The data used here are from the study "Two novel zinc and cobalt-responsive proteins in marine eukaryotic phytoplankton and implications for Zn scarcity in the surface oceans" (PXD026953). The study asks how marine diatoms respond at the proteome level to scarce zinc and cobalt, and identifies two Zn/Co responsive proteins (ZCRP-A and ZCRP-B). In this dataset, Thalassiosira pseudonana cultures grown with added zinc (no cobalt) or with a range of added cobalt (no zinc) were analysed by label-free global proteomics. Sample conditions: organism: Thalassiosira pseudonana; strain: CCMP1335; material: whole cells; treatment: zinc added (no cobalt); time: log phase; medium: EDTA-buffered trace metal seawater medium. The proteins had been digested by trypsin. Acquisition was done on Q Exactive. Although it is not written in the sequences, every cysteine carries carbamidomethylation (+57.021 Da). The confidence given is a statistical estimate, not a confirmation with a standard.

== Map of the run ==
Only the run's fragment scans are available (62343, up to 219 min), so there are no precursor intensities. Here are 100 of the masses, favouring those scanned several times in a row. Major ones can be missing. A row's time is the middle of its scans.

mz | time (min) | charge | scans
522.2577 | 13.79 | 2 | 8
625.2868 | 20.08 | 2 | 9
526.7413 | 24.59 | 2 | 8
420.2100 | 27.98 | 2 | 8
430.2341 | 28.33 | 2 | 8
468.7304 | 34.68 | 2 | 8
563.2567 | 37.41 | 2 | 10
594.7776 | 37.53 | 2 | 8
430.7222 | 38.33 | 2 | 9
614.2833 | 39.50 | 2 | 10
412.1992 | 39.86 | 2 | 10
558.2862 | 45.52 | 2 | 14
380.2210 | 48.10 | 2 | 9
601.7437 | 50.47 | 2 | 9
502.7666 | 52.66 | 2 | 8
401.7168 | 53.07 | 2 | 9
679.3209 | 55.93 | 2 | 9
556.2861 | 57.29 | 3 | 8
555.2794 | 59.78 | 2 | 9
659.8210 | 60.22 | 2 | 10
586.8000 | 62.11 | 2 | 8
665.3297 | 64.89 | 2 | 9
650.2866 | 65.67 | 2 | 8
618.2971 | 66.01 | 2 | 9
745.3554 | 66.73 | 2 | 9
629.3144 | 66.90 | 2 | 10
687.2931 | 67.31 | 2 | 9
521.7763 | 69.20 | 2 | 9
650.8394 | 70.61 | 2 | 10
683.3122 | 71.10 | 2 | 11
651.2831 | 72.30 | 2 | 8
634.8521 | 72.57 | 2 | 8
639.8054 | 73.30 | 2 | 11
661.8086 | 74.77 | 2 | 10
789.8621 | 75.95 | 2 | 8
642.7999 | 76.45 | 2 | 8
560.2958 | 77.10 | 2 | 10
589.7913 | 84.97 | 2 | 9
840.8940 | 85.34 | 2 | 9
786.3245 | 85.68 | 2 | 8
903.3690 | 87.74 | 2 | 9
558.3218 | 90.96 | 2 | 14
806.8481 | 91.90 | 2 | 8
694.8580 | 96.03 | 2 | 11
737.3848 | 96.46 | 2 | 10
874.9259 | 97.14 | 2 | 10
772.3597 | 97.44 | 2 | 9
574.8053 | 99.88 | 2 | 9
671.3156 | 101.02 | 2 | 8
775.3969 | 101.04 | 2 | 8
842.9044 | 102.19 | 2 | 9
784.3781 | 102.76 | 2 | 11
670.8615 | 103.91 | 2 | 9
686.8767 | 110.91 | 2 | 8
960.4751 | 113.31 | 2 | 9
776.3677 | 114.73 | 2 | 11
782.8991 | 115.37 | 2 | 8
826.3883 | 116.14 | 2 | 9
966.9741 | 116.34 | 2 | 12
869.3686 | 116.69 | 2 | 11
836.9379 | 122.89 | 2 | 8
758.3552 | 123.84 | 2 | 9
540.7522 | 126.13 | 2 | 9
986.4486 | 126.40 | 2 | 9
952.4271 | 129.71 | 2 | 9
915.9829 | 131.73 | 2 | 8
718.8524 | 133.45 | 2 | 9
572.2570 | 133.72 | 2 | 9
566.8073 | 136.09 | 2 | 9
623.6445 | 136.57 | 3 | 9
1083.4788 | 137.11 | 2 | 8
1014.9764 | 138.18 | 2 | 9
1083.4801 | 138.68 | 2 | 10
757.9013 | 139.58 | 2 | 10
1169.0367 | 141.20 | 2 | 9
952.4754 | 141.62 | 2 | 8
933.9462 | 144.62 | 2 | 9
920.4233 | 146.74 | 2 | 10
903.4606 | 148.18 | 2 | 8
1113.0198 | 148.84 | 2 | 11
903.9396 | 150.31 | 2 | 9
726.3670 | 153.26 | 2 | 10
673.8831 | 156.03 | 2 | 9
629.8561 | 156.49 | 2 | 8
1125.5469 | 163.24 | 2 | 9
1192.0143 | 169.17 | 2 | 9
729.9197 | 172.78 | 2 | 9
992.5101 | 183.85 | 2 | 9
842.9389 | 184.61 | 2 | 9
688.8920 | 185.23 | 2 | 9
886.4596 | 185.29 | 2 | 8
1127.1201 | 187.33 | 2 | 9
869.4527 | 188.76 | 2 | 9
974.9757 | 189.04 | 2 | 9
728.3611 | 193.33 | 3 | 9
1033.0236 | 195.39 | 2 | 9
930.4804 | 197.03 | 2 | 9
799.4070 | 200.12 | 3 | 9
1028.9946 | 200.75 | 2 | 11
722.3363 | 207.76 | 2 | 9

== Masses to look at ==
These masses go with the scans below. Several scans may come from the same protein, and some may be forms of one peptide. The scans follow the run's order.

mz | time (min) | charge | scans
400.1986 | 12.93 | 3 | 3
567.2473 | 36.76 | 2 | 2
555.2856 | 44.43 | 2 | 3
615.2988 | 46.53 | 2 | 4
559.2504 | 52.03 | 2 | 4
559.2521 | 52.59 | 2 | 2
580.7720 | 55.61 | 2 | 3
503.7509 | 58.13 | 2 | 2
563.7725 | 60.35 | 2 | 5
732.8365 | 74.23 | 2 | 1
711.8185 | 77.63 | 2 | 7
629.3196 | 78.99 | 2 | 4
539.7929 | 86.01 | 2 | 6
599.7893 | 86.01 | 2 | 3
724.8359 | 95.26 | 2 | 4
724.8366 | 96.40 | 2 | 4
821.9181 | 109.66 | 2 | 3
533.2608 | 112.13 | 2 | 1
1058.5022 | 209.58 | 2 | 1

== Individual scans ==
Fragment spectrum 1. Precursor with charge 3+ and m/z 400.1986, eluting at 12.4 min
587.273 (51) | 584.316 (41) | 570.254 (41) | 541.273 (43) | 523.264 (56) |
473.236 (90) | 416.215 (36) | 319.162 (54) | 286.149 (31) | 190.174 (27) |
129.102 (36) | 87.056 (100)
Peptide matches:
- ERPASANGPGDK, 0.99
From: Coatomer subunit alpha (COP1, B8C5Y5, Thalassiosira pseudonana)
Annotation:
imm. N: 87.06
y1-H2O+: 129.10
b2+: 286.15
y3+: 319.16
y4+: 416.22
y5+: 473.24
b5-H2O+: 523.26
b5+: 541.27
y6-NH3+: 570.25
y6+: 587.27

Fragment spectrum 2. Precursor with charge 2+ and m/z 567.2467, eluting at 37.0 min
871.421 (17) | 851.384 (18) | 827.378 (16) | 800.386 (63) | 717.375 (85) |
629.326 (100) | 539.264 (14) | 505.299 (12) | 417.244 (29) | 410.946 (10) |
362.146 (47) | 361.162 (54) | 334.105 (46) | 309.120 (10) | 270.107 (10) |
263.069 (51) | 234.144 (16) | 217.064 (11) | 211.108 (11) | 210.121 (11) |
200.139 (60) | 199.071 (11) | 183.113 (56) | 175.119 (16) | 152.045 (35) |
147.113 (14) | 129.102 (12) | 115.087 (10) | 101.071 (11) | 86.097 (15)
Peptide matches:
- M[Oxidation]DAGNPDIER, 0.99
From: Uncharacterized protein (THAPSDRAFT_25861, B8CGE1, Thalassiosira pseudonana)
Annotation:
imm. L/I: 86.10
y1+: 175.12
b2-CH4SO+: 199.07
b2+: 263.07
b3-CH4SO+: 270.11
b3+: 334.11
y3+: 417.24
y5+: 629.33
y7+: 800.39
y8+: 871.42

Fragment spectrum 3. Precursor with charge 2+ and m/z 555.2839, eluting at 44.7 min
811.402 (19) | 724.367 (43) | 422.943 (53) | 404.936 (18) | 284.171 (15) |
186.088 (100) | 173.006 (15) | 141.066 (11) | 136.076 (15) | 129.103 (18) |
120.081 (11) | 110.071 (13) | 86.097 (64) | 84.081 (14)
Peptide matches:
- ANLSPDEVHK, 0.90
From: Uncharacterized protein (THAPSDRAFT_25861, B8CGE1, Thalassiosira pseudonana)
Annotation:
imm. K-NH3: 84.08
imm. L/I: 86.10
imm. H: 110.07
y1-H2O+: 129.10
b2+: 186.09
y2+: 284.17
y6+: 724.37
y7+: 811.40

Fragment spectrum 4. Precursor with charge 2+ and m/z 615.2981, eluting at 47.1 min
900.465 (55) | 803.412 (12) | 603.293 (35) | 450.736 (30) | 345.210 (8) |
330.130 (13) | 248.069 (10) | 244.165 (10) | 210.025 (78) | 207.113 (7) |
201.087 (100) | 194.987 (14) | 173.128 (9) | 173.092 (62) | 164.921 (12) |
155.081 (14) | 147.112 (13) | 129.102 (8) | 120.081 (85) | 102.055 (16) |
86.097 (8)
Peptide matches:
- AEEPTVEETPK, 0.99
From: RanGAP, ran-binding protein 1-like protein (THAPSDRAFT_37047, B8CAX3, Thalassiosira pseudonana)
Annotation:
imm. E: 102.06
y1-H2O+: 129.10
y1+: 147.11
a2+: 173.09
b2+: 201.09
y2+: 244.17
b3+: 330.13
y3+: 345.21
y8++: 450.74
y5+: 603.29
y7+: 803.41
y8+: 900.47

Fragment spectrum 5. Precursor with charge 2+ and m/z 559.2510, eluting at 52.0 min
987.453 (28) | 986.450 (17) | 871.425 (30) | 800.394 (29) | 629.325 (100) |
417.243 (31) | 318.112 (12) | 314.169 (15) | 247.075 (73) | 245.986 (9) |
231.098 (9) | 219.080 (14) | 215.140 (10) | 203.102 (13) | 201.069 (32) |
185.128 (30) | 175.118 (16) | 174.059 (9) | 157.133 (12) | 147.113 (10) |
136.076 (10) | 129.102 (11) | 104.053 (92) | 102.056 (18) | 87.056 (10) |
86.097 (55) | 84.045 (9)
Compared with scan 2, this peptide measures about 15.99 Da lighter. The peaks in common include that scan's y1+, y3+, y5+, y7+ and y8+. Shifted by that mass: that scan's b2+ to 247.08, b3+ to 318.11.
Peptide matches:
- MDAGNPDIER, 0.99
From: Uncharacterized protein (THAPSDRAFT_25861, B8CGE1, Thalassiosira pseudonana)
Annotation:
imm. E-H2O: 84.05
imm. L/I: 86.10
imm. N: 87.06
imm. E: 102.06
imm. M: 104.05
y1+: 175.12
a2+: 219.08
b2+: 247.08
b3+: 318.11
y3+: 417.24
y5+: 629.33
y7+: 800.39
y8+: 871.43
y9+: 986.45

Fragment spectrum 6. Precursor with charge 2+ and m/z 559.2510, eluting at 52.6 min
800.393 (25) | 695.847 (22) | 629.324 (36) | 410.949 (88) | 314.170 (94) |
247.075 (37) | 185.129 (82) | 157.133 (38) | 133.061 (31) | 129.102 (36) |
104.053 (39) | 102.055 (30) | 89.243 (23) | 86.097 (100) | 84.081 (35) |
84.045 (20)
Same precursor as scan 5. Recurring here: scan 5's b2+, y5+ and y7+.
Peptide matches:
- MDAGNPDIER, 0.90
From: Uncharacterized protein (THAPSDRAFT_25861, B8CGE1, Thalassiosira pseudonana)
Annotation:
imm. E-H2O: 84.05
imm. L/I: 86.10
imm. E: 102.06
imm. M: 104.05
b2+: 247.08
y5+: 629.32
y7+: 800.39

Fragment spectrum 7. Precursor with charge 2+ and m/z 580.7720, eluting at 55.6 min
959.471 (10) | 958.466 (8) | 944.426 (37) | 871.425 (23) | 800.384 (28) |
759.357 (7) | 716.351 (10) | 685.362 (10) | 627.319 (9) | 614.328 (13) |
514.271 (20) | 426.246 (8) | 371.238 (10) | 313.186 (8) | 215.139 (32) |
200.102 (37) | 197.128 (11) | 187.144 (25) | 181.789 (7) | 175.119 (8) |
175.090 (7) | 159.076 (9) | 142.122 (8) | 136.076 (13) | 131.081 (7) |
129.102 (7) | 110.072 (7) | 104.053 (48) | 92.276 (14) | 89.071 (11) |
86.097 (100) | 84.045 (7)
Peptide matches:
- SAMADAGADPVR, 0.99
From: Coatomer subunit alpha (COP1, B8C5Y5, Thalassiosira pseudonana)
Annotation:
imm. M: 104.05
a2+: 131.08
b2+: 159.08
y1+: 175.12
internal-AGA: 200.10
y3+: 371.24
y6+: 614.33
y7+: 685.36
y8+: 800.38
y9+: 871.43

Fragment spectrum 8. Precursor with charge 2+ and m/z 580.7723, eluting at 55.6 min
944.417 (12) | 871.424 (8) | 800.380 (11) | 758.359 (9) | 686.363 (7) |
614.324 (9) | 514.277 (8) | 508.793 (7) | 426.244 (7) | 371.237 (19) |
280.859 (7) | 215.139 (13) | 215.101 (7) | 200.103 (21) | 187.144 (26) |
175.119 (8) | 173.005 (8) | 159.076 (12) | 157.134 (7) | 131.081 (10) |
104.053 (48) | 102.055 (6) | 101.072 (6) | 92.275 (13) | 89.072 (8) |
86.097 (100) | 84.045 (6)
The same precursor as scan 7 and at about the same time. Shared peaks include scan 7's b2+, y1+, y3+, y6+, y8+ and y9+.
Peptide matches:
- SAMADAGADPVR, 0.99
From: Coatomer subunit alpha (COP1, B8C5Y5, Thalassiosira pseudonana)
Annotation:
imm. M: 104.05
a2+: 131.08
b2+: 159.08
y1+: 175.12
internal-AGA: 200.10
y3+: 371.24
y6+: 614.32
y8+: 800.38
y9+: 871.42

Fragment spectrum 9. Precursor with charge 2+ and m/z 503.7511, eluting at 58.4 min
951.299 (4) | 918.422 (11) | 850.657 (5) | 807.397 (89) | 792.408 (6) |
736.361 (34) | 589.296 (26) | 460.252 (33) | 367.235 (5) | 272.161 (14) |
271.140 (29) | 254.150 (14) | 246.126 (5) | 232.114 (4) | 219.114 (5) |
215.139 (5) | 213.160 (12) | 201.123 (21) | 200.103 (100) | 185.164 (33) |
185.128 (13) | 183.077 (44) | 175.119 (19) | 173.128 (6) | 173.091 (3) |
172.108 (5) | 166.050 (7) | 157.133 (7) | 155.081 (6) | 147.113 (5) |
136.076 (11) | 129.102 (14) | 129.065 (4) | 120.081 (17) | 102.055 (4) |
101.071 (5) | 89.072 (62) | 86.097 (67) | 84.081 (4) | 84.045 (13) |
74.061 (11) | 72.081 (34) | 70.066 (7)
Peptide matches:
- AQAFEGVER, 0.99
From: Uncharacterized protein (THAPSDRAFT_25861, B8CGE1, Thalassiosira pseudonana)
Annotation:
imm. V: 72.08
imm. E-H2O: 84.05
imm. Q: 101.07
imm. E: 102.06
imm. F: 120.08
a2+: 172.11
y1+: 175.12
b2-NH3+: 183.08
b2+: 200.10
internal-AF: 219.11
b3+: 271.14
y4+: 460.25
y5+: 589.30
y6+: 736.36
y7+: 807.40

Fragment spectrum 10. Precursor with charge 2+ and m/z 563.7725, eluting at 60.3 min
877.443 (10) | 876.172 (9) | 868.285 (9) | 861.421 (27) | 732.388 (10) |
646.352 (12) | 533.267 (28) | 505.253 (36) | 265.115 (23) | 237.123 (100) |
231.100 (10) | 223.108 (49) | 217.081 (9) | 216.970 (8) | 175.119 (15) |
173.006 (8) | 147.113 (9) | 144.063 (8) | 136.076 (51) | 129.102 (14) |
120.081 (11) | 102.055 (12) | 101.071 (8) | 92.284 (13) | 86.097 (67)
Peptide matches:
- TYEQVACVR via the M+1 peak, 0.98
From: GMP synthase [glutamine-hydrolyzing] (THAPSDRAFT_40223, B8C1B3, Thalassiosira pseudonana)
Annotation:
imm. Q: 101.07
imm. E: 102.06
imm. Y: 136.08
y1+: 175.12
a2+: 237.12
b2+: 265.12
y4+: 505.25
y6+: 732.39
y7+: 861.42

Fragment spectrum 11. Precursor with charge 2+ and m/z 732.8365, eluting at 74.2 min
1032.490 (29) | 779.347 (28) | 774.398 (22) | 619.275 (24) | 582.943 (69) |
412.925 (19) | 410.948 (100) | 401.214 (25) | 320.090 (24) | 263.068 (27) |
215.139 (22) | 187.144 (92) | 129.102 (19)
Peptide matches:
- DM[Oxidation]GLEEAGIETQR, 0.90
From: Dihydrolipoyl dehydrogenase (DLDH2, B8LC90, Thalassiosira pseudonana)
Annotation:
b2+: 263.07
b3+: 320.09
y7+: 774.40
y9+: 1032.49

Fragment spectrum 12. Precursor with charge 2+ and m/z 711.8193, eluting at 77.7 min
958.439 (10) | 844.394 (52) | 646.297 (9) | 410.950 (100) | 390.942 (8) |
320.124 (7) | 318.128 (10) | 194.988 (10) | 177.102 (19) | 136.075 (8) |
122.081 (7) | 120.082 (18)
Peptide matches:
- TTDFNPTPMNER, 0.90
From: Membrane insertase YidC/Oxa/ALB C-terminal domain-containing protein (THAPSDRAFT_22546, B8C1R9, Thalassiosira pseudonana)
Annotation:
imm. F: 120.08
b3+: 318.13
y5+: 646.30
y7+: 844.39
y8+: 958.44

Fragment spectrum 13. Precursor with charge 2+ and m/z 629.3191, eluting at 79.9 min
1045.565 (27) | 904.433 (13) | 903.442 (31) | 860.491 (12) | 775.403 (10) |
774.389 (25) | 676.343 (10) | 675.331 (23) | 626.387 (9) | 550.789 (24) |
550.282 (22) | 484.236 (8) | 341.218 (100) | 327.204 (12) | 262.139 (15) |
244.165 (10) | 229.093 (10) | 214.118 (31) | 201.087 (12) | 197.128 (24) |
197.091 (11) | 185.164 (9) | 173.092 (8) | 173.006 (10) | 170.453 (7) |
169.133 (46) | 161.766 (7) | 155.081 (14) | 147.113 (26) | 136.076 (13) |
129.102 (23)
Peptide matches:
- TGPVEVADNIDK, 0.99
From: PsbP C-terminal domain-containing protein (THAPSDRAFT_7906, B8C7V4, Thalassiosira pseudonana)
Annotation:
y1-H2O+: 129.10
y1+: 147.11
y2+: 262.14
b5+: 484.24
y10++: 550.28
y10++ iso1: 550.79
y6+: 675.33
y7+: 774.39
y8+: 903.44

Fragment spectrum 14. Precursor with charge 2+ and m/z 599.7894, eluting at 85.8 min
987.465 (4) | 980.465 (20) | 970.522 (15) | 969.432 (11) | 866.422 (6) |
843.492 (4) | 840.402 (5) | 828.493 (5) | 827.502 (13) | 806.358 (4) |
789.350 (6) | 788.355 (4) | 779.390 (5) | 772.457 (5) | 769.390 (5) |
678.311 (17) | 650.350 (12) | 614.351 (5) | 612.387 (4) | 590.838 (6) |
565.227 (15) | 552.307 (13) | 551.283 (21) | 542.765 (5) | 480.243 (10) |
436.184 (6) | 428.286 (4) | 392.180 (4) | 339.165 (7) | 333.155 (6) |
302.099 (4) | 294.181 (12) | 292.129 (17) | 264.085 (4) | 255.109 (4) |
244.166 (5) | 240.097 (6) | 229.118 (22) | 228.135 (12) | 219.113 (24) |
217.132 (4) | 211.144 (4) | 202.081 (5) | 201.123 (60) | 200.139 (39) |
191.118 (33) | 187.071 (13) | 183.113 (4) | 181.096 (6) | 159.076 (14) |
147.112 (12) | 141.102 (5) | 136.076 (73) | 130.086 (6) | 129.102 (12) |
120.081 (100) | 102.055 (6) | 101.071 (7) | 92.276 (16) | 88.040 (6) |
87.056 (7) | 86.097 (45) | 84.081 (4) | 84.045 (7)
Peptide matches:
- FANSEVAGEFK, 0.99
From: RanGAP, ran-binding protein 1-like protein (THAPSDRAFT_37047, B8CAX3, Thalassiosira pseudonana)
Annotation:
imm. E-H2O: 84.05
imm. K-NH3: 84.08
imm. N: 87.06
imm. E: 102.06
imm. F: 120.08
y1-H2O+: 129.10
y1-NH3+: 130.09
y1+: 147.11
a2+: 191.12
b2+: 219.11
internal-VAG: 228.14
y2+: 294.18
b3+: 333.16
y4+: 480.24
y5+: 551.28
y6+: 650.35
y7+: 779.39
y8+: 866.42
y9+: 980.47
Looks chimeric with: DLYQIECEK/2 at m/z 599.28, with b2+ 229.12, b3+ 392.18, y3+ 436.18, y4+ 565.23, y5+ 678.31, y7+ 969.43

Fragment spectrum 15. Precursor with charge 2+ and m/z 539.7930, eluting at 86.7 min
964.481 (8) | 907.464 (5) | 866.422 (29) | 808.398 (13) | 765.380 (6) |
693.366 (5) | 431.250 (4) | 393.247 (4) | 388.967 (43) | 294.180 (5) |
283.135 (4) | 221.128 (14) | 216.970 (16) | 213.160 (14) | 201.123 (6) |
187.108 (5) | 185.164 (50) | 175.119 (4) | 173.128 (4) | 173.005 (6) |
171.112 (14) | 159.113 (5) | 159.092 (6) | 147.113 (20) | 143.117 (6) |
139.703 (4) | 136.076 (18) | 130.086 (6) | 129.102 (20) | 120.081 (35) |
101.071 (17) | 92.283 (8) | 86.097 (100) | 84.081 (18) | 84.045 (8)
Peptide matches:
- VLTNEEVFK, 0.99
From: AMP-dependent synthetase/ligase domain-containing protein (THAPSDRAFT_1880, B8BS70, Thalassiosira pseudonana)
Annotation:
imm. E-H2O: 84.05
imm. K-NH3: 84.08
imm. L/I: 86.10
imm. F: 120.08
y1-H2O+: 129.10
y1-NH3+: 130.09
y1+: 147.11
a2+: 185.16
b2+: 213.16
y2+: 294.18
y3+: 393.25
y6+: 765.38
y7+: 866.42

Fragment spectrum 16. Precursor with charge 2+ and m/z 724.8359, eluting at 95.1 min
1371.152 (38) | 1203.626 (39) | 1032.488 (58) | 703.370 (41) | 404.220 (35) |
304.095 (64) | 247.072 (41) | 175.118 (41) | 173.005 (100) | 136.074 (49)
Relative to scan 11, this peptide measures about 16.00 Da lighter. The peaks in common include scan 11's y9+. Moved by the same mass: that scan's b2+ to 247.07, b3+ to 304.10.
Peptide matches:
- DMGLEEAGIETQR, 0.99
From: Dihydrolipoyl dehydrogenase (DLDH2, B8LC90, Thalassiosira pseudonana)
Annotation:
y1+: 175.12
b2+: 247.07
b3+: 304.10
y3+: 404.22
y6+: 703.37
y9+: 1032.49

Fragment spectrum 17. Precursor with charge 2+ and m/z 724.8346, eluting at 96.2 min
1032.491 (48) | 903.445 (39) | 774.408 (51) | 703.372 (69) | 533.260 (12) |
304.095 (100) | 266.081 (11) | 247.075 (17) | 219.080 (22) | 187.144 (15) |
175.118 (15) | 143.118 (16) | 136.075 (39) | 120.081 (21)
The same precursor as scan 16. The peaks in common include scan 16's b2+, b3+, y1+, y6+ and y9+.
Peptide matches:
- DMGLEEAGIETQR, 0.99
From: Dihydrolipoyl dehydrogenase (DLDH2, B8LC90, Thalassiosira pseudonana)
Annotation:
y1+: 175.12
a2+: 219.08
b2+: 247.08
b3+: 304.10
y4+: 533.26
y6+: 703.37
y7+: 774.41
y8+: 903.45
y9+: 1032.49

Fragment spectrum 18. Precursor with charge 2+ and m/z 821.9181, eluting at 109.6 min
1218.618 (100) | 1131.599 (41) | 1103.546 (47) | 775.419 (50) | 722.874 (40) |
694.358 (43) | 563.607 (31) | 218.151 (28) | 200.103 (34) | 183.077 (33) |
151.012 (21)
Peptide matches:
- AQGPASGGEISDELLAK, 0.90
From: NAD(P)-binding domain-containing protein (THAPSDRAFT_21517, B8BVP1, Thalassiosira pseudonana)
Annotation:
b2-NH3+: 183.08
b2+: 200.10
y2+: 218.15
y7+: 775.42
y11+: 1131.60
y12+: 1218.62

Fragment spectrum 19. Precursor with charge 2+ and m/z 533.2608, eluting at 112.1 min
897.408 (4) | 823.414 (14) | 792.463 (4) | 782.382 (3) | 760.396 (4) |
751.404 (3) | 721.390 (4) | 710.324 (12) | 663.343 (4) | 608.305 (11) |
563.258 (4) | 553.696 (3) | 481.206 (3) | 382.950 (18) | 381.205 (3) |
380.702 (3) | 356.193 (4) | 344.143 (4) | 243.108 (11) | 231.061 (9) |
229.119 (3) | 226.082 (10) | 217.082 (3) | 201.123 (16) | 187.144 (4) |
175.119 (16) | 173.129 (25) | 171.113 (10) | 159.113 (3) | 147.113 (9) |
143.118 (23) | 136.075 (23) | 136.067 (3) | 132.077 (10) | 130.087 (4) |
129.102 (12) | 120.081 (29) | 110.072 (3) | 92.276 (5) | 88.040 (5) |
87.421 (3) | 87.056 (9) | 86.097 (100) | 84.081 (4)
Peptide matches:
- NQLFCLDR, 0.98
From: Coatomer subunit alpha (COP1, B8C5Y5, Thalassiosira pseudonana)
Annotation:
imm. L/I: 86.10
a1+: 87.06
imm. D: 88.04
imm. F: 120.08
y1+: 175.12
internal-LD-CO: 201.12
b2-NH3+: 226.08
internal-LD: 229.12
b2+: 243.11
b3+: 356.19
y4+: 563.26
y5+: 710.32
y6+: 823.41

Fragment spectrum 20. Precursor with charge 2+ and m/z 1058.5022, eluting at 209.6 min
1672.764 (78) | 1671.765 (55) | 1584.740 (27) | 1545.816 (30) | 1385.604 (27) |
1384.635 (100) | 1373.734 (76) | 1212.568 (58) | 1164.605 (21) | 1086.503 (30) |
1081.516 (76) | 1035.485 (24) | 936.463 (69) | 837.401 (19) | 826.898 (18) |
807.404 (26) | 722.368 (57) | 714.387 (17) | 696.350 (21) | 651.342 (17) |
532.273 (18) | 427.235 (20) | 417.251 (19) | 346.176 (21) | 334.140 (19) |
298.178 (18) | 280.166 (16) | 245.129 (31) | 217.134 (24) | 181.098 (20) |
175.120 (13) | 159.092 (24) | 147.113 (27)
Peptide matches:
- FPTVSSLGDMPFDAFELDK, 0.99
From: Uncharacterized protein (THAPSDRAFT_22162, B8C1C6, Thalassiosira pseudonana)
Annotation:
y1+: 147.11
a2+: 217.13
b2+: 245.13
internal-PTV-H2O: 280.17
internal-PTV: 298.18
internal-FDA: 334.14
b3+: 346.18
b4-H2O+: 427.24
b5+: 532.27
y5+: 651.34
b7-H2O+: 714.39
y6+: 722.37
y7+: 837.40
b10+: 1035.49
y9+: 1081.52
y10+: 1212.57
y12+: 1384.64
y14+: 1584.74
y15+: 1671.77
y15+ iso1: 1672.76

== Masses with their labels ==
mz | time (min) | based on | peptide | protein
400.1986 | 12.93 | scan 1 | ERPASANGPGDK | COP1
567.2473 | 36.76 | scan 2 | M[Oxidation]DAGNPDIER | Uncharacterized protein (B8CGE1)
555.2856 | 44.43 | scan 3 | ANLSPDEVHK | Uncharacterized protein (B8CGE1)
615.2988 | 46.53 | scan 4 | AEEPTVEETPK | RanGAP, ran-binding protein 1-like protein (B8CAX3)
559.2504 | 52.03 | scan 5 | MDAGNPDIER | Uncharacterized protein (B8CGE1)
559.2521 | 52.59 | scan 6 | MDAGNPDIER | Uncharacterized protein (B8CGE1)
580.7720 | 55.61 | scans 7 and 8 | SAMADAGADPVR | COP1
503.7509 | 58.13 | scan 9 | AQAFEGVER | Uncharacterized protein (B8CGE1)
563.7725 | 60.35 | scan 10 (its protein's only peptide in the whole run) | TYEQVACVR via the M+1 peak | GMP synthase [glutamine-hydrolyzing] (B8C1B3) (rests on one peptide)
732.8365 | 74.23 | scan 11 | DM[Oxidation]GLEEAGIETQR | DLDH2
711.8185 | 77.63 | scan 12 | TTDFNPTPMNER | Membrane insertase YidC/Oxa/ALB C-terminal domain-containing protein (B8C1R9)
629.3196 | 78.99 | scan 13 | TGPVEVADNIDK | PsbP C-terminal domain-containing protein (B8C7V4)
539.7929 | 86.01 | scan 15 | VLTNEEVFK | AMP-dependent synthetase/ligase domain-containing protein (B8BS70)
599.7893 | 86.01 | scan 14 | FANSEVAGEFK | RanGAP, ran-binding protein 1-like protein (B8CAX3)
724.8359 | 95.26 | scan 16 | DMGLEEAGIETQR | DLDH2
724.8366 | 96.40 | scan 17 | DMGLEEAGIETQR | DLDH2
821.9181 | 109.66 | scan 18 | AQGPASGGEISDELLAK | NAD(P)-binding domain-containing protein (B8BVP1)
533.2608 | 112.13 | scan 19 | NQLFCLDR | COP1
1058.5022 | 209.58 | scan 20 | FPTVSSLGDMPFDAFELDK | Uncharacterized protein (B8C1C6)

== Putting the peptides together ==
- Scans 1, 7, 8 and 19: 3 peptides of Coatomer subunit alpha (COP1, B8C5Y5, Thalassiosira pseudonana). These scans cover residues 326-337, 602-609 and 1102-1113 of its 1256 residues.
- Scans 2, 3, 5, 6 and 9: 3 peptides of Uncharacterized protein (THAPSDRAFT_25861, B8CGE1, Thalassiosira pseudonana). These scans cover residues 156-165, 183-192 and 271-279 of its 325 residues.
- Scans 4 and 14: 2 peptides of RanGAP, ran-binding protein 1-like protein (THAPSDRAFT_37047, B8CAX3, Thalassiosira pseudonana). These scans cover residues 12-22 and 170-180 of its 188 residues.